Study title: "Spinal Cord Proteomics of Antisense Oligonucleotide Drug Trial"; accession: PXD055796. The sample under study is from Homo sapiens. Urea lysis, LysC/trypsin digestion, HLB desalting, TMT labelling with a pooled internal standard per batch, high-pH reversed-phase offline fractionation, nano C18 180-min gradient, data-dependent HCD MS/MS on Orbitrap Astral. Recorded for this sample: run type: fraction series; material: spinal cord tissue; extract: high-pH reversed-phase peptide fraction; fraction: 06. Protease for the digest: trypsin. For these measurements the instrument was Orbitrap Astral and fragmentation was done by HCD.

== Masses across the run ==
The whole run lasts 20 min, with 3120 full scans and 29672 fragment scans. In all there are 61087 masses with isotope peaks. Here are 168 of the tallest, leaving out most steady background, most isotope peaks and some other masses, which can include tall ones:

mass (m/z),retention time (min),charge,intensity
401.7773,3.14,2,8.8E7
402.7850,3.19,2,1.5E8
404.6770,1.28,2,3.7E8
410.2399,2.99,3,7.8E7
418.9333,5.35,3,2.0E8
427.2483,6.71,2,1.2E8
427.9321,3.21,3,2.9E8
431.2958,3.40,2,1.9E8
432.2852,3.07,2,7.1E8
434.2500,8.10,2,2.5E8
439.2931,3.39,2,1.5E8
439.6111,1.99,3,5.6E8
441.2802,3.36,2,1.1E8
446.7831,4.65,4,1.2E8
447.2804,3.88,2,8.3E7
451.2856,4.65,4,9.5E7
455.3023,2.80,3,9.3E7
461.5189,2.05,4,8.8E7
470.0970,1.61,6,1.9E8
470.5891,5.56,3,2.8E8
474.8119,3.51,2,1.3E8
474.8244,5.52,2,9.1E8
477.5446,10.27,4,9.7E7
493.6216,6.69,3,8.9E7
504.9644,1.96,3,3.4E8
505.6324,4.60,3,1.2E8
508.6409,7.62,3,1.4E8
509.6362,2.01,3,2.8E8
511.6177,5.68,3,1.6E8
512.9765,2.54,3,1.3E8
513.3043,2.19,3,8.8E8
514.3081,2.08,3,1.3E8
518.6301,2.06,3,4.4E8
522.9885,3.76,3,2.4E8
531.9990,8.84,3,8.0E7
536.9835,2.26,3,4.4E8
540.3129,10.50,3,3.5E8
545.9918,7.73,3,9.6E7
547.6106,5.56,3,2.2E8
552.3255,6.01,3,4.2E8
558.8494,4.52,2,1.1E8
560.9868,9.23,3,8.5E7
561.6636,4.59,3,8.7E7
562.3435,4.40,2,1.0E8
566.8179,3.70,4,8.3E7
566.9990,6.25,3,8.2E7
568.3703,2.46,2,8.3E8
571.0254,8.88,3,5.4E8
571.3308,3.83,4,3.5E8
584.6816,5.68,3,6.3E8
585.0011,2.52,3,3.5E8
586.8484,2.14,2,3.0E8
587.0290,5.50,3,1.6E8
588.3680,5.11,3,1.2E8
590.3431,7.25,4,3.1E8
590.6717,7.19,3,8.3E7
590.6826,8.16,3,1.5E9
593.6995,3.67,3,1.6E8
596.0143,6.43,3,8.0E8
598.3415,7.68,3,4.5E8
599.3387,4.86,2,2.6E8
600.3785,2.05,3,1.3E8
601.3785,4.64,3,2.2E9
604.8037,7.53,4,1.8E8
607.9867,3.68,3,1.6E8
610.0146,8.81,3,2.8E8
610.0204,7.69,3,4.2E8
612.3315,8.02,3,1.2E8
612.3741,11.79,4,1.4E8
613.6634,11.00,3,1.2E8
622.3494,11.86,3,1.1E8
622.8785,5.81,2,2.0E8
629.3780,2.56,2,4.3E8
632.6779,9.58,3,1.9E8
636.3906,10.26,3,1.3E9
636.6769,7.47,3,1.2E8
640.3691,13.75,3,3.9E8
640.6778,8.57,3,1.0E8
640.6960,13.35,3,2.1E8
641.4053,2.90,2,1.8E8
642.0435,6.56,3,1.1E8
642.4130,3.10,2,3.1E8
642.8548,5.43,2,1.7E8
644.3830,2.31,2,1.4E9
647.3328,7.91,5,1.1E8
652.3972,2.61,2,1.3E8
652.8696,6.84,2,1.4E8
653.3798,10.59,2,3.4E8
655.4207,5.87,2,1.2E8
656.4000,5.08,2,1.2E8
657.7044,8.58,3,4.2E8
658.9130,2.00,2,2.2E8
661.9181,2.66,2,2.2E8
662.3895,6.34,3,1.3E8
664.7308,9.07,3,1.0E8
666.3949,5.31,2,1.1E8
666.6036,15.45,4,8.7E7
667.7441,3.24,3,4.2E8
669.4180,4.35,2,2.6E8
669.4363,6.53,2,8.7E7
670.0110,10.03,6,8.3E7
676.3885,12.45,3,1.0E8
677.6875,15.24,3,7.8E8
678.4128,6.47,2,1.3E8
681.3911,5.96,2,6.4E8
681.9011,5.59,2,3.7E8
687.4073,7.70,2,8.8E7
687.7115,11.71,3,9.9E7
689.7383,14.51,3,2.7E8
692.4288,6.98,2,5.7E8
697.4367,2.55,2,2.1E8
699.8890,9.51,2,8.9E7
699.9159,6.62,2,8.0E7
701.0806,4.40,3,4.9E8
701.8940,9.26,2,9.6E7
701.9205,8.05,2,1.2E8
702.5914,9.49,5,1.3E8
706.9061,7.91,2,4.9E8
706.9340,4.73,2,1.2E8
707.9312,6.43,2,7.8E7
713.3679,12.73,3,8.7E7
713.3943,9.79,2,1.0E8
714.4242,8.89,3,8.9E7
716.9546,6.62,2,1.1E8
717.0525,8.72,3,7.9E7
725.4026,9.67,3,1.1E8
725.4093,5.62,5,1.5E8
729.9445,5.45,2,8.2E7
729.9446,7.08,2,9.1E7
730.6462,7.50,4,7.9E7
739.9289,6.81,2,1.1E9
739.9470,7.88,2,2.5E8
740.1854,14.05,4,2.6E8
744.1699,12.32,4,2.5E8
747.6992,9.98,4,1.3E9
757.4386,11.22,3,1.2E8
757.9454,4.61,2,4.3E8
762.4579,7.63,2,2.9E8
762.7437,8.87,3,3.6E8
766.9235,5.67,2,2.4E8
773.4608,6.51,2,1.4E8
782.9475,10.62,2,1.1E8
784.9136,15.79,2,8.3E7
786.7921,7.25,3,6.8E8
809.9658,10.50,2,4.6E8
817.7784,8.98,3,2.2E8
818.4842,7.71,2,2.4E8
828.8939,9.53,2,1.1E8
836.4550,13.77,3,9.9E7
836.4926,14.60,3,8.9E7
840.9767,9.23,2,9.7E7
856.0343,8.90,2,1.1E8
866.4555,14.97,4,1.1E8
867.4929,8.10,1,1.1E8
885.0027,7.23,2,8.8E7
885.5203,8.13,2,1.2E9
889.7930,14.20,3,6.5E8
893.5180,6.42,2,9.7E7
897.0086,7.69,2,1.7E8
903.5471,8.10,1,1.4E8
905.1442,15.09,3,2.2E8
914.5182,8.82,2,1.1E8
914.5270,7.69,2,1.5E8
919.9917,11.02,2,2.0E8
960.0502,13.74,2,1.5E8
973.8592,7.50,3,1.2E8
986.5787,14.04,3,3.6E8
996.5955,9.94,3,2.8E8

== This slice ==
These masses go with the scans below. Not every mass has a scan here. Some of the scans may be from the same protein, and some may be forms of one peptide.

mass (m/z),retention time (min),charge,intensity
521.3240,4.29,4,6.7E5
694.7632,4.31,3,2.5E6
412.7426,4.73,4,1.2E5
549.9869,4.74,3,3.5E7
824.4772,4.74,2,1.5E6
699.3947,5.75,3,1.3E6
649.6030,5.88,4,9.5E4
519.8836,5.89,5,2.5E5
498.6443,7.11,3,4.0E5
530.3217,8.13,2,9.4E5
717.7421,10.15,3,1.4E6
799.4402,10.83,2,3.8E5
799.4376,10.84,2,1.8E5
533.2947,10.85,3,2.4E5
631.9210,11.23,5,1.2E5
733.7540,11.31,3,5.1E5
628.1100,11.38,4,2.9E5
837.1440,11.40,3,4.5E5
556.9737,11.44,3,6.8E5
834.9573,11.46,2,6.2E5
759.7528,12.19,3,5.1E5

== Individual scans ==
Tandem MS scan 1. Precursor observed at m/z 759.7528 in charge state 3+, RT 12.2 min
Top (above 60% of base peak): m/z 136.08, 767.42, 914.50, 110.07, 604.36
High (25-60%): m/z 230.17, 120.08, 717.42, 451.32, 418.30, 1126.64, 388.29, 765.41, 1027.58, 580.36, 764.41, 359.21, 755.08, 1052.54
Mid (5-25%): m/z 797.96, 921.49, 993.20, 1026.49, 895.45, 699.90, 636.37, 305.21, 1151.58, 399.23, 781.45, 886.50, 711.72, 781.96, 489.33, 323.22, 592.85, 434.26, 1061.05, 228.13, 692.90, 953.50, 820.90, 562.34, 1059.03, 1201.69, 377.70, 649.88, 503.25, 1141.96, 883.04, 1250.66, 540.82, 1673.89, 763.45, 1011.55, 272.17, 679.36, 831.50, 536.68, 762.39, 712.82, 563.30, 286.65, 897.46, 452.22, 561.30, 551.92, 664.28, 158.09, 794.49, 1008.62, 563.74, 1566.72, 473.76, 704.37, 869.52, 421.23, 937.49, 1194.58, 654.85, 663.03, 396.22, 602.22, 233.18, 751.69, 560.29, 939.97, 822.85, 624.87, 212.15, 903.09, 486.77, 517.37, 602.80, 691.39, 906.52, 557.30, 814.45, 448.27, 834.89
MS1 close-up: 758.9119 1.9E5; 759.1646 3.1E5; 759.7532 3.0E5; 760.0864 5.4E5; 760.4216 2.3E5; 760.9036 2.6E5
Fragment annotation: {"y(1)": 451.32, "y(2)": 580.36, "y(3)": 717.42, "y(3)(2+)": 359.21, "y(6)": 1052.54, "y(7)": 1151.58, "y(8)": 1250.66, "y(11)": 1673.89, "b(1)": 418.30, "b(2)": 489.33, "b(3)": 604.36, "b(4)": 767.42, "b(5)": 914.50, "b(6)": 1027.58, "b(7)": 1126.64, "y(4)-18": 814.45, "y(13)-18(2+)": 921.49, "a(5)": 886.50, "immonium H": 110.07, "immonium F": 120.08, "immonium Y": 136.08, "cleaved tag": 305.21}
Match: [TMTpro]-LADYFIVVGYDHEK[TMTpro] - very high

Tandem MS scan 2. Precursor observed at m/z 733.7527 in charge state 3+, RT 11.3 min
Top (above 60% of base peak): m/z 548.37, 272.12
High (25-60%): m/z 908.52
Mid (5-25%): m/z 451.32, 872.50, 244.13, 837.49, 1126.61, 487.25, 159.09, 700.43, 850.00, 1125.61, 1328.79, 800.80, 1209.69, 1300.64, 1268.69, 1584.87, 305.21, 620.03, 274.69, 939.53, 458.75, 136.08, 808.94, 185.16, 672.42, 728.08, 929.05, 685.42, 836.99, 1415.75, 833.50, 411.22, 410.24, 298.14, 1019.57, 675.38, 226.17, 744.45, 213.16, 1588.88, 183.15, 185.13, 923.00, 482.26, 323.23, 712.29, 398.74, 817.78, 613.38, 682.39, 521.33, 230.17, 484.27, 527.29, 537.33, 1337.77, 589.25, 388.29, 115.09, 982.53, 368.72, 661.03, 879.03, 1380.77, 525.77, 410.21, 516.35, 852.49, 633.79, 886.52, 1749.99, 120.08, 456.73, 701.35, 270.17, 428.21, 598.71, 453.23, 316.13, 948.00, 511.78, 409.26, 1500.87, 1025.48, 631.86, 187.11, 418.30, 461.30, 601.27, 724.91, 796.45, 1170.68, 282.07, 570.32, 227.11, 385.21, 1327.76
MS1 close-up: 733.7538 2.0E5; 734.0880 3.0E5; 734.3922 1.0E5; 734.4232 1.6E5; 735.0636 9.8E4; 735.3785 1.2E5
Fragment annotation: {"y(1)": 451.32, "y(1)(2+)": 226.17, "y(2)": 548.37, "y(2)(2+)": 274.69, "y(7)(2+)": 537.33, "y(10)(2+)": 700.43, "y(12)(2+)": 836.99, "y(13)(2+)": 872.50, "b(3)": 272.12, "b(4)": 385.21, "b(6)": 527.29, "b(11)": 1126.61, "a(3)": 244.13, "precursor-17(3+)": 728.08, "immonium W": 159.09, "cleaved tag": 305.21}
Match: GDVLAAWSGIRPLVTDPK[TMTpro] - moderate

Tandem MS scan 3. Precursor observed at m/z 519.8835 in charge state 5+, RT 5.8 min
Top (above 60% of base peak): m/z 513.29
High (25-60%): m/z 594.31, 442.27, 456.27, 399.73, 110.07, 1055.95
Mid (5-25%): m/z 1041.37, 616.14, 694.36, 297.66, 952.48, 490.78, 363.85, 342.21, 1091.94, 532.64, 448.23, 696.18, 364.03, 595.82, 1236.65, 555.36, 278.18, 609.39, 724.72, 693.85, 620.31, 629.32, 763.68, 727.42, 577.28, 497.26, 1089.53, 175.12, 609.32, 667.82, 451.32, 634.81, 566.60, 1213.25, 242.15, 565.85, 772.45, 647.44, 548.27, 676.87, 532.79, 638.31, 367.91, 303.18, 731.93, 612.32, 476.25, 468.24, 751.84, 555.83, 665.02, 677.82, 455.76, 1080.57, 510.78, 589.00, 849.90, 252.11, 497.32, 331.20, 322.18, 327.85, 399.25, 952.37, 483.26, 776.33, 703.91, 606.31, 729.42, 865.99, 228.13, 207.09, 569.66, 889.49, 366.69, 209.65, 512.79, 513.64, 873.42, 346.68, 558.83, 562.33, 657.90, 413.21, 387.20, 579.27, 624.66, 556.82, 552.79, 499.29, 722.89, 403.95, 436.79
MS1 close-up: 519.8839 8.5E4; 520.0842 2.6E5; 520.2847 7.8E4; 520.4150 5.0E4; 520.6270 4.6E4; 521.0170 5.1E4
Fragment annotation: {"y(1)": 175.12, "y(2)": 303.18, "y(4)": 497.26, "y(5)": 594.31, "y(5)(2+)": 297.66, "y(8)": 952.48, "y(9)": 1089.53, "y(9)(3+)": 363.85, "y(12)(2+)": 693.85, "b(1)": 442.27, "b(2)": 555.36, "b(2)(2+)": 278.18, "b(3)(2+)": 342.21, "b(4)(2+)": 399.73, "b(5)(2+)": 456.27, "b(6)(2+)": 513.29, "y(5)-17": 577.28, "y(8)-17(2+)": 468.24, "y(11)-17(2+)": 634.81, "int. PVHN": 448.23, "int. PVHNM": 579.27, "immonium H": 110.07, "y(12)(2+) iso1": 694.36}
Match: [TMTpro]-HLQDINIATPVHNMLPGHQR - very high

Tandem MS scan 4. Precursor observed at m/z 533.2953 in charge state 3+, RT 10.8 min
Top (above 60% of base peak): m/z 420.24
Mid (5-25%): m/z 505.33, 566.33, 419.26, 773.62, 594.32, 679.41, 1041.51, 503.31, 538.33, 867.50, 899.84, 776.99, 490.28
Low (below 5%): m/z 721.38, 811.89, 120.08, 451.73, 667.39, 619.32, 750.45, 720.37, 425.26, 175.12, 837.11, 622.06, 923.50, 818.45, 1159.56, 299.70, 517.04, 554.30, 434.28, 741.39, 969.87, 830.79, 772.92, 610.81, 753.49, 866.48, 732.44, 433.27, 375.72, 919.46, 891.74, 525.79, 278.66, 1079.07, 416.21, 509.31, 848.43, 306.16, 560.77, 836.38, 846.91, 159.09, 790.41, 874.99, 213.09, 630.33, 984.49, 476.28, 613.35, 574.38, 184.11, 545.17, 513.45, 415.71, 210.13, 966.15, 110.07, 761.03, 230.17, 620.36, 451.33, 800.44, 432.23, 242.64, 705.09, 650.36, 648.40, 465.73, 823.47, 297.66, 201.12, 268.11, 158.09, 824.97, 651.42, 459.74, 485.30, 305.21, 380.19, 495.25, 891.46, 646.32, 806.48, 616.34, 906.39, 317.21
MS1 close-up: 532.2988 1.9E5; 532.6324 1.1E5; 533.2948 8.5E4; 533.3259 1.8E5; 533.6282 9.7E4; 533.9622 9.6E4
Fragment annotation: {"y(1)": 175.12, "y(2)": 306.16, "y(3)(2+)": 210.13, "y(4)": 490.28, "y(5)": 619.32, "y(6)": 720.37, "y(7)": 848.43, "y(8)": 919.46, "b(1)": 419.26, "b(2)": 566.33, "b(3)": 679.41, "b(4)": 750.45, "y(1)-17": 158.09, "y(7)-18(2+)": 415.71, "y(8)-17(2+)": 451.73, "b(4)-18": 732.44, "a(2)": 538.33, "a(3)": 651.42, "immonium F": 120.08, "cleaved tag": 305.21}
Match: [TMTpro]-NFLAQTEALMR - very high

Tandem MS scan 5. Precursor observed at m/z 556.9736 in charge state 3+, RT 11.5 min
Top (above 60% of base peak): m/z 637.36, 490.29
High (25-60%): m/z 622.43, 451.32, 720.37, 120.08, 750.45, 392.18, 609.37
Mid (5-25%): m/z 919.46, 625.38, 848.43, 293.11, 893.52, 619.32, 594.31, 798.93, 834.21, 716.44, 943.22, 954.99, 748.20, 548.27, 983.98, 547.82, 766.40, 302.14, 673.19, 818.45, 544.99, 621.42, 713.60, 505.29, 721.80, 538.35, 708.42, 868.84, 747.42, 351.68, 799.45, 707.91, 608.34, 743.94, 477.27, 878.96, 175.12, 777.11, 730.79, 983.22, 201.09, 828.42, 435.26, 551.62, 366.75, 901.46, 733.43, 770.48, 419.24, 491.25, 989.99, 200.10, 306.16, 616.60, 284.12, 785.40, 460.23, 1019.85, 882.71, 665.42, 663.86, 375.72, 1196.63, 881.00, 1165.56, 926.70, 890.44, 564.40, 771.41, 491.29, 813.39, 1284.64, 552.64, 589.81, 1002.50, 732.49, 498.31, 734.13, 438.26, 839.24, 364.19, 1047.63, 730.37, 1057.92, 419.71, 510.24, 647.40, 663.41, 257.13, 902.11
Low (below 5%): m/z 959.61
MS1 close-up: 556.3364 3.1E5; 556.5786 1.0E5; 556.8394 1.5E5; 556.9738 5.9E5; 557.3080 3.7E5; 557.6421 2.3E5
Against scan 4, this peptide measures about 71.03 Da heavier. Shared peaks include that scan's y(1), y(2), y(5), y(6), y(7) and y(8). Moved by the same mass: scan 4's b(1) to 490.29 (b(2) here), b(2) to 637.36 (b(3) here), b(3) to 750.45 (b(4) here).
Fragment annotation: {"y(1)": 175.12, "y(2)": 306.16, "y(3)": 419.24, "y(5)": 619.32, "y(6)": 720.37, "y(7)": 848.43, "y(8)": 919.46, "y(8)(2+)": 460.23, "b(2)": 490.29, "b(3)": 637.36, "b(4)": 750.45, "y(6)-18(2+)": 351.68, "y(8)-18": 901.46, "a(3)": 609.37, "int. TEA-18": 284.12, "int. TEA": 302.14, "immonium F": 120.08}
Match: [TMTpro]-ANFLAQTEALMR - very high

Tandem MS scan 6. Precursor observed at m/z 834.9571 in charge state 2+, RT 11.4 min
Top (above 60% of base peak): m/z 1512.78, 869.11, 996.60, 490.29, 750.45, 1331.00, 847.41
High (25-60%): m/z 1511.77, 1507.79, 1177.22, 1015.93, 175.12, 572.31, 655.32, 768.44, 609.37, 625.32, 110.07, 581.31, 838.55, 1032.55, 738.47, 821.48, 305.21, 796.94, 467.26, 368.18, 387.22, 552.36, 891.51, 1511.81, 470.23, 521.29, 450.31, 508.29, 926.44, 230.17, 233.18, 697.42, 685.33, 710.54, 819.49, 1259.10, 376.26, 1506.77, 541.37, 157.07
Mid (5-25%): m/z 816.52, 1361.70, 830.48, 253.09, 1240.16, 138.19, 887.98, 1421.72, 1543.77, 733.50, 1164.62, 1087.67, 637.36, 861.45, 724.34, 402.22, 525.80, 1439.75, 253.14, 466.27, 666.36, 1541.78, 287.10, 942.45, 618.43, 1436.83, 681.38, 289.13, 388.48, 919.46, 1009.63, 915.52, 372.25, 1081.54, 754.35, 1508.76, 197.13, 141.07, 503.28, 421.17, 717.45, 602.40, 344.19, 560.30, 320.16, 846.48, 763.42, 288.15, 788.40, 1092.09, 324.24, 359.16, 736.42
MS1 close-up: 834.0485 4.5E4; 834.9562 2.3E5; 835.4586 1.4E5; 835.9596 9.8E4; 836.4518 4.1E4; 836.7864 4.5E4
Same neutral mass as scan 5, in a different charge state and at about the same time. Shared peaks include scan 5's b(2), b(3), b(4), y(1) and y(8).
Fragment annotation: {"y(1)": 175.12, "y(8)": 919.46, "y(9)": 1032.55, "b(2)": 490.29, "b(3)": 637.36, "b(4)": 750.45, "b(5)": 821.48, "y(2)-18": 288.15, "y(2)-17": 289.13, "y(3)-17": 402.22, "y(10)-18(2+)": 581.31, "a(3)": 609.37, "cleaved tag": 305.21}
Match: [TMTpro]-ANFLAQTEALMR - low

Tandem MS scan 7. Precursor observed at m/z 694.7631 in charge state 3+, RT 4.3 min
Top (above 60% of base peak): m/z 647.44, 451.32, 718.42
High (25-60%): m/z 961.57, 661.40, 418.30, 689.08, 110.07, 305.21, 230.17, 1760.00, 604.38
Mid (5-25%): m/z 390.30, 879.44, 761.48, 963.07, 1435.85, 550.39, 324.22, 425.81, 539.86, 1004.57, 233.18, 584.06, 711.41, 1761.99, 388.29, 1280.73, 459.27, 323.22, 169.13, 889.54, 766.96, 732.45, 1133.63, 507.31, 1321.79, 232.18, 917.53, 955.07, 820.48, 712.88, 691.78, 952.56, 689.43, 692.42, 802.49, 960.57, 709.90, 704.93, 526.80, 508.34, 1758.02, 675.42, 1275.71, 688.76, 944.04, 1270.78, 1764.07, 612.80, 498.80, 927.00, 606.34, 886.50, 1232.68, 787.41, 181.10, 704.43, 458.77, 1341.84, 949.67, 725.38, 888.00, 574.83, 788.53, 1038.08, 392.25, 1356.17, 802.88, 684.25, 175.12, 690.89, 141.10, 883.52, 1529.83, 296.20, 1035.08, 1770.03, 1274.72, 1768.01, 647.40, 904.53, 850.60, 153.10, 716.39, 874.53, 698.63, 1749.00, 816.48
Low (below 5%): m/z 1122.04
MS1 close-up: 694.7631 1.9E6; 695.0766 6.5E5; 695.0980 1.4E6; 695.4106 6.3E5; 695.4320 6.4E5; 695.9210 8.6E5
Fragment annotation: {"y(1)": 451.32, "y(2)": 550.39, "y(3)": 647.44, "y(3)(2+)": 324.22, "y(4)": 761.48, "y(6)": 1004.57, "y(7)": 1133.63, "y(8)": 1232.68, "b(1)": 418.30, "b(2)": 850.60, "b(2)(2+)": 425.81, "b(3)": 949.67, "b(4)(2+)": 539.86, "b(5)(2+)": 604.38, "b(6)": 1321.79, "b(6)(2+)": 661.40, "b(7)": 1435.85, "b(7)(2+)": 718.42, "b(8)(2+)": 766.96, "b(9)(2+)": 816.48, "b(7)-17(2+)": 709.90, "a(1)": 390.30, "precursor-18(3+)": 688.76, "precursor-17(3+)": 689.08, "cleaved tag": 305.21}
Match: [TMTpro]-IK[TMTpro]VEENNPVK[TMTpro] - very high

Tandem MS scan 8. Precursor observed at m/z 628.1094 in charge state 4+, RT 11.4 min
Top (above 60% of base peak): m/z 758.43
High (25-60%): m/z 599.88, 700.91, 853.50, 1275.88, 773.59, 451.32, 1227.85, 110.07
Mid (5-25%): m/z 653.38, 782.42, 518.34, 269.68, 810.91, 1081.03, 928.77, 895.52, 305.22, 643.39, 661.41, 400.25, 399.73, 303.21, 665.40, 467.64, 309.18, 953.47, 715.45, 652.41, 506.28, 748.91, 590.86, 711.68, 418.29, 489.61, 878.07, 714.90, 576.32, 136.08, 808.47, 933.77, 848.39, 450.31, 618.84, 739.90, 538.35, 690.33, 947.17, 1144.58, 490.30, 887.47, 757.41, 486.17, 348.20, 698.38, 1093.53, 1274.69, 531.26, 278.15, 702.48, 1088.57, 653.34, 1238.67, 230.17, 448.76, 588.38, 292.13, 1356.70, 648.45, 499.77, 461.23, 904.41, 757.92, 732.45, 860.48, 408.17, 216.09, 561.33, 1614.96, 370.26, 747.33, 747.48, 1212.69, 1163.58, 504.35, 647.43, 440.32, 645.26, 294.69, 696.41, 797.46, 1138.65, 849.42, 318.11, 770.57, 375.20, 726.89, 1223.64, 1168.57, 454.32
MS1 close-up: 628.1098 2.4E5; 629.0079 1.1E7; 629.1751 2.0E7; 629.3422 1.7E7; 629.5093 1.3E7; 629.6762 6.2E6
Fragment annotation: {"y(1)": 451.32, "y(2)": 538.35, "y(2)(2+)": 269.68, "y(3)": 653.38, "y(4)": 782.42, "b(3)(2+)": 454.32, "b(4)(2+)": 518.34, "b(5)(2+)": 599.88, "b(6)(2+)": 665.40, "b(7)(2+)": 700.91, "b(8)(2+)": 758.43, "int. MAD": 318.11, "immonium Y": 136.08}
Match: [TMTpro]-K[TMTpro]VAQYMADVLEDSK[TMTpro] - very high

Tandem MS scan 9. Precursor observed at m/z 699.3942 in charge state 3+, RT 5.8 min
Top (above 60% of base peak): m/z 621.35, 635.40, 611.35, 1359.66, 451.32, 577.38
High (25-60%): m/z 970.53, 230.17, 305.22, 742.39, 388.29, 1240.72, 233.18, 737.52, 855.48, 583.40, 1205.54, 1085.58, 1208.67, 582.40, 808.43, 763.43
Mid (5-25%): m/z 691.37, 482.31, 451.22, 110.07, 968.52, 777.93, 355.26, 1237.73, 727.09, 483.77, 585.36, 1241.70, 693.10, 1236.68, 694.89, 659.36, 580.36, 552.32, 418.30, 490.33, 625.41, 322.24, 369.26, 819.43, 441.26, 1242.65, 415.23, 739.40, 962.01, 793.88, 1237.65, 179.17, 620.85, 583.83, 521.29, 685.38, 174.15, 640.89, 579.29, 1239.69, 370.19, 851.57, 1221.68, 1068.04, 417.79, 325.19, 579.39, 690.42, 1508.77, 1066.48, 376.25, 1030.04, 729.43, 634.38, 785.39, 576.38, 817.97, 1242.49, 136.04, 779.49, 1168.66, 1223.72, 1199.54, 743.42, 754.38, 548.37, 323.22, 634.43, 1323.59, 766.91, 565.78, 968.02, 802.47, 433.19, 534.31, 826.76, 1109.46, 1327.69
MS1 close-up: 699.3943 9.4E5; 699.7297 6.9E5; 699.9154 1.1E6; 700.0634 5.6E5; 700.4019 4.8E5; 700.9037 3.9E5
Fragment annotation: {"y(1)": 451.32, "y(2)": 611.35, "y(3)": 742.39, "y(4)": 855.48, "y(8)": 1359.66, "b(1)": 737.52, "b(1)(2+)": 369.26, "b(2)(2+)": 417.79, "b(3)(2+)": 482.31, "b(5)": 1241.70, "b(5)(2+)": 621.35, "b(7)(2+)": 743.42, "cleaved tag": 305.22}
Match: [TMTpro]-K[TMTpro]PEYDIMC[Carbamidomethyl]K[TMTpro] - very high

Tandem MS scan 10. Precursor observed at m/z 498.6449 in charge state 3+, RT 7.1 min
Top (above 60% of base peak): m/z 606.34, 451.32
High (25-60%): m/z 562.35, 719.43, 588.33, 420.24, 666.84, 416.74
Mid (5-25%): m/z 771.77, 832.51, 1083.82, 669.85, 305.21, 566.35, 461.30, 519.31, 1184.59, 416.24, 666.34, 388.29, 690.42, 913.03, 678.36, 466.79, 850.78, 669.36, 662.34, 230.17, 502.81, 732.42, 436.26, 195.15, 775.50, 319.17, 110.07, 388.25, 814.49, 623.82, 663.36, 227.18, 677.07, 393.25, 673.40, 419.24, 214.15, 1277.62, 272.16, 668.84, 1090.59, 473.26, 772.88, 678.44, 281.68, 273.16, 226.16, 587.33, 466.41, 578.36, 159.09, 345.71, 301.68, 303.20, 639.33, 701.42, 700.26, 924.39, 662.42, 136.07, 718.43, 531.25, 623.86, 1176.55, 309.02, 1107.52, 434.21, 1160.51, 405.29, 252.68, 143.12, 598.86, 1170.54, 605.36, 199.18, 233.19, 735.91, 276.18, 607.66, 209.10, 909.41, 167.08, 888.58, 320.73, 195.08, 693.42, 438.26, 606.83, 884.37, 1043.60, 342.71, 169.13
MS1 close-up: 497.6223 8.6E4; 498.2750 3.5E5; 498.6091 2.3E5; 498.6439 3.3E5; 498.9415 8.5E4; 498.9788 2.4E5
Fragment annotation: {"y(1)": 451.32, "y(1)(2+)": 226.16, "y(3)": 662.42, "y(4)": 775.50, "y(4)(2+)": 388.25, "y(5)": 888.58, "b(1)": 420.24, "b(2)": 519.31, "b(3)": 606.34, "b(4)": 719.43, "b(5)": 832.51, "b(7)": 1043.60, "y(2)-17": 562.35, "y(2)-17(2+)": 281.68, "b(3)-18": 588.33, "b(4)-18": 701.42, "b(5)-18": 814.49, "cleaved tag": 305.21}
Match: [TMTpro]-DVSLLT[Dehydrated]QK[TMTpro] - high

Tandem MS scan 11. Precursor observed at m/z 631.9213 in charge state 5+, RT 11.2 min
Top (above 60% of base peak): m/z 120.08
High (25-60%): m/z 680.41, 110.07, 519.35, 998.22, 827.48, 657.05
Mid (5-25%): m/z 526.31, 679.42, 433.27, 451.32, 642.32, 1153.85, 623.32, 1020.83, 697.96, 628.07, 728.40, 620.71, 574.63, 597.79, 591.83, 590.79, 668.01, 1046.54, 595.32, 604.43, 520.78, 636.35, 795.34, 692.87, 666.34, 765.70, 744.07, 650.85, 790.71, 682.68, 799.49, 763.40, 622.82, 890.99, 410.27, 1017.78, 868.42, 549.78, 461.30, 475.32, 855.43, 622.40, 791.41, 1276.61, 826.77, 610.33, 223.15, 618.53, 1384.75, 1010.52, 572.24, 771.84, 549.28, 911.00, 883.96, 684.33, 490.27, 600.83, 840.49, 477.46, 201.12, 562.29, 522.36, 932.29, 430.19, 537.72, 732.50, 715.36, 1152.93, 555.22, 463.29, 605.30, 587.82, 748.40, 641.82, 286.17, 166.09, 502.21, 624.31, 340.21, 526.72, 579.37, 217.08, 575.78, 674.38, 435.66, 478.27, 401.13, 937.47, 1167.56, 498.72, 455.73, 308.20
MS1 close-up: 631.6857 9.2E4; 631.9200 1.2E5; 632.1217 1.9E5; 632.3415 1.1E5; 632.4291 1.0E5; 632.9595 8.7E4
Fragment annotation: {"y(4)": 526.31, "y(11)": 1276.61, "y(16)(2+)": 937.47, "b(2)": 433.27, "b(8)(2+)": 520.78, "b(9)(2+)": 549.28, "b(11)(2+)": 641.82, "b(12)(2+)": 715.36, "b(21)(3+)": 790.71, "y(15)-17(2+)": 855.43, "b(7)-17(2+)": 455.73, "b(10)-17(2+)": 597.79, "b(13)-17(2+)": 763.40, "b(18)-18(2+)": 1010.52, "immonium H": 110.07, "immonium F": 120.08, "b(9)(2+) iso1": 549.78}
Match: [TMTpro]-GAHN[Deamidated]GQGLGNAFLSHISAC[Carbamidomethyl]DGIFHLTR - low

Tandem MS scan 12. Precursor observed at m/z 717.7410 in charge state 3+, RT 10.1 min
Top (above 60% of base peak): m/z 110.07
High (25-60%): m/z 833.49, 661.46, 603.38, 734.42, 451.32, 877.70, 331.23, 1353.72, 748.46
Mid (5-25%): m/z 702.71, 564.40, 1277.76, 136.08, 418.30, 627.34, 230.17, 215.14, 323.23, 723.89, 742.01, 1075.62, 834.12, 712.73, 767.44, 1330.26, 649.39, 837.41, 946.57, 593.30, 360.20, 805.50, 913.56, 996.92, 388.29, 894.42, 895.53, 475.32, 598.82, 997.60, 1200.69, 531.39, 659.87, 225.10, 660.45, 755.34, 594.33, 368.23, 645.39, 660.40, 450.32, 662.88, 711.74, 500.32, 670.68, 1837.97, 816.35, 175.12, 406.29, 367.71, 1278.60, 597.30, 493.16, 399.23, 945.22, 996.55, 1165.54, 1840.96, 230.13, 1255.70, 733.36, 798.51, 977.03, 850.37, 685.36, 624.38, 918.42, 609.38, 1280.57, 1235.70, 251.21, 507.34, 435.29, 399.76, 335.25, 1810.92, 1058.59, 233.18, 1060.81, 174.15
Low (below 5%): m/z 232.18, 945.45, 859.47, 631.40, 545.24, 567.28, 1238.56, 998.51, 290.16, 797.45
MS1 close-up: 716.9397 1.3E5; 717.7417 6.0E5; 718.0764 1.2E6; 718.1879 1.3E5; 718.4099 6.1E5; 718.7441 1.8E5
Fragment annotation: {"y(1)": 451.32, "y(2)": 564.40, "y(3)": 661.46, "y(3)(2+)": 331.23, "y(4)": 798.51, "y(4)(2+)": 399.76, "y(8)(2+)": 659.87, "b(1)": 418.30, "b(2)": 475.32, "b(3)": 603.38, "b(4)": 734.42, "b(5)": 833.49, "b(6)": 946.57, "b(7)": 1075.62, "b(9)": 1353.72, "y(5)-18": 895.53, "y(7)-18(2+)": 594.33, "b(7)-17": 1058.59, "precursor-18(3+)": 711.74, "immonium H": 110.07, "immonium Y": 136.08}
Match: [TMTpro]-LGQMVLEYDHPLK[TMTpro] - very high

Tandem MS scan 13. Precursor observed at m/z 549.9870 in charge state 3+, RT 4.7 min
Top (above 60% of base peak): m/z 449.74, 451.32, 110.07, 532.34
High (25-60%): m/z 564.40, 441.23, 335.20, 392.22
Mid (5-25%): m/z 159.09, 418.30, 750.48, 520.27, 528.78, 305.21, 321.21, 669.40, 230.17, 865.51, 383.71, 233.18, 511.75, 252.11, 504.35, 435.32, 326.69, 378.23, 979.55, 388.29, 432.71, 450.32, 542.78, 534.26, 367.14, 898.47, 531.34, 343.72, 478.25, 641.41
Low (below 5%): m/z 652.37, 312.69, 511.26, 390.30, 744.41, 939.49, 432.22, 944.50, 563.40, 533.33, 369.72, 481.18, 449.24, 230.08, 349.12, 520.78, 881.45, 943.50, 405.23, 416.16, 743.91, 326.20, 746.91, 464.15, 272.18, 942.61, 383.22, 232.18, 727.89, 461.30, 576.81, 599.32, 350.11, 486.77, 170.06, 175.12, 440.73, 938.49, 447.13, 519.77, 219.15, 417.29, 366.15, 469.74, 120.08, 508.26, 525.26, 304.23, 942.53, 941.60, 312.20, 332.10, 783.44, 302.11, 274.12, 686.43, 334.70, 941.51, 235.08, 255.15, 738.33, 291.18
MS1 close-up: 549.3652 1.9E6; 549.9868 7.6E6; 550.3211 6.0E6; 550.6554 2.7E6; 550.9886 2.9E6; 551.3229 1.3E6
Fragment annotation: {"y(1)": 451.32, "y(2)": 564.40, "y(3)": 750.48, "y(4)": 865.51, "y(5)": 979.55, "b(1)": 418.30, "b(2)": 532.34, "b(3)": 669.40, "b(3)(2+)": 335.20, "b(4)": 783.44, "b(4)(2+)": 392.22, "b(5)": 898.47, "b(5)(2+)": 449.74, "b(6)(2+)": 542.78, "b(7)(2+)": 599.32, "b(3)-17": 652.37, "b(3)-18(2+)": 326.20, "b(3)-17(2+)": 326.69, "b(4)-18(2+)": 383.22, "b(4)-17(2+)": 383.71, "b(5)-17": 881.45, "b(5)-18(2+)": 440.73, "b(5)-17(2+)": 441.23, "b(6)-17(2+)": 534.26, "a(1)": 390.30, "a(2)": 504.35, "a(3)": 641.41, "int. ND": 230.08, "int. NH": 252.11, "int. DW-28": 274.12, "int. DW": 302.11, "int. NHN": 366.15, "int. HND": 367.14, "int. NDW": 416.16, "int. NHND": 481.18, "immonium H": 110.07, "immonium W": 159.09, "cleaved tag": 305.21}
Match: [TMTpro]-LNHNDWIK[TMTpro] - very high

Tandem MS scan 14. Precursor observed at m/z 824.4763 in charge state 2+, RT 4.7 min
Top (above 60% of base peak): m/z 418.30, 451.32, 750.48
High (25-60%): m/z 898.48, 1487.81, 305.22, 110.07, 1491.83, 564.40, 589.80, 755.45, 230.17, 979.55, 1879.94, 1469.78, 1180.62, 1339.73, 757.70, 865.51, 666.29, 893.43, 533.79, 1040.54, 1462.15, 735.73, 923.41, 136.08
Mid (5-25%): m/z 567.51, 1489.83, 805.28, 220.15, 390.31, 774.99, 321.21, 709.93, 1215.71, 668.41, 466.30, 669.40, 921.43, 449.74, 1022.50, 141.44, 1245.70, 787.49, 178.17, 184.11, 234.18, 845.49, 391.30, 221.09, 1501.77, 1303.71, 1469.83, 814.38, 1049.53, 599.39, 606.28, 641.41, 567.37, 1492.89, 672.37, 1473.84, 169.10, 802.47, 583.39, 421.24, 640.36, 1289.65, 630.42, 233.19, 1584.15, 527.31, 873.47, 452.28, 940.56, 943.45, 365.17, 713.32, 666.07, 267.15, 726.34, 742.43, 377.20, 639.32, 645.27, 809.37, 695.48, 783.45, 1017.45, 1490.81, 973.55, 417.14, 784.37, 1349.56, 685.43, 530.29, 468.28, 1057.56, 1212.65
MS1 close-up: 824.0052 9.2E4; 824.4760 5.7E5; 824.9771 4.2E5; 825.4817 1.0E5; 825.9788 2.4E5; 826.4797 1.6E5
The same neutral mass as scan 13, in a different charge state and at about the same time. Shared peaks include scan 13's b(4), b(5), b(5)(2+), y(1), y(2), y(3), y(4) and y(5).
Fragment annotation: {"y(1)": 451.32, "y(2)": 564.40, "y(3)": 750.48, "y(4)": 865.51, "y(5)": 979.55, "b(1)": 418.30, "b(3)": 669.40, "b(4)": 783.45, "b(5)": 898.48, "b(5)(2+)": 449.74, "y(7)-18": 1212.65, "b(7)-17": 1180.62, "a(1)": 390.31, "a(3)": 641.41, "a(4)": 755.45, "immonium H": 110.07, "cleaved tag": 305.22}
Match: [TMTpro]-LNHNDWIK[TMTpro] - very high

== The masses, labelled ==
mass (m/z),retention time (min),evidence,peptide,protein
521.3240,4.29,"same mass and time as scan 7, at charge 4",[TMTpro]-IK[TMTpro]VEENNPVK[TMTpro],SBF2
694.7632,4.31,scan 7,[TMTpro]-IK[TMTpro]VEENNPVK[TMTpro],SBF2
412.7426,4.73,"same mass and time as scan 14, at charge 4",[TMTpro]-LNHNDWIK[TMTpro],ATP6V1C1
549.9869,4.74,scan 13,[TMTpro]-LNHNDWIK[TMTpro],ATP6V1C1
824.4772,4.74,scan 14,[TMTpro]-LNHNDWIK[TMTpro],ATP6V1C1
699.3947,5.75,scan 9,[TMTpro]-K[TMTpro]PEYDIMC[Carbamidomethyl]K[TMTpro],OLA1
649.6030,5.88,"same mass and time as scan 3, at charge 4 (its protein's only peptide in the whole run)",[TMTpro]-HLQDINIATPVHNMLPGHQR,ARHGEF10 (rests on one peptide)
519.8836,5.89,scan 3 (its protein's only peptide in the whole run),[TMTpro]-HLQDINIATPVHNMLPGHQR,ARHGEF10 (rests on one peptide)
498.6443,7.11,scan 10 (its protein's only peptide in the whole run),[TMTpro]-DVSLLT[Dehydrated]QK[TMTpro],CMBL (rests on one peptide)
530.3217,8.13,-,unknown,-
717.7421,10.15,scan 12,[TMTpro]-LGQMVLEYDHPLK[TMTpro],NCKAP1L
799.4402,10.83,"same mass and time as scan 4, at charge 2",[TMTpro]-NFLAQTEALMR,GPI
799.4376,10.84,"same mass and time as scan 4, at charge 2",[TMTpro]-NFLAQTEALMR,GPI
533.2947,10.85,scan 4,[TMTpro]-NFLAQTEALMR,GPI
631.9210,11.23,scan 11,[TMTpro]-GAHN[Deamidated]GQGLGNAFLSHISAC[Carbamidomethyl]DGIFHLTR (only a guess),"OLA1, if the peptide is right"
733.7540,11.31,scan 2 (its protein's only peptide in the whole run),GDVLAAWSGIRPLVTDPK[TMTpro] (uncertain),"GPD2, if the peptide is right (rests on one peptide)"
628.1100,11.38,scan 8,[TMTpro]-K[TMTpro]VAQYMADVLEDSK[TMTpro],ATP6V1C1
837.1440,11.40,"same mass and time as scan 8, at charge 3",[TMTpro]-K[TMTpro]VAQYMADVLEDSK[TMTpro],ATP6V1C1
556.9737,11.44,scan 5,[TMTpro]-ANFLAQTEALMR,GPI
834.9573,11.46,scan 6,[TMTpro]-ANFLAQTEALMR (uncertain),"GPI, if the peptide is right"
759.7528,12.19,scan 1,[TMTpro]-LADYFIVVGYDHEK[TMTpro],SBF2

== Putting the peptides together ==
- Scans 1 and 7: 2 peptides of Myotubularin-related protein 13 (SBF2, Q86WG5). These scans cover residues 4-17 and 441-450 of its 1849 residues.
- Scans 4 and 5: 2 peptides of Glucose-6-phosphate isomerase (GPI, P06744). These scans cover residues 427-438 of its 558 residues. Scan 6 may belong here too.
- Scans 8, 13 and 14: 2 peptides of V-type proton ATPase subunit C 1 (ATP6V1C1, P21283). These scans cover residues 71-84 and 192-199 of its 382 residues.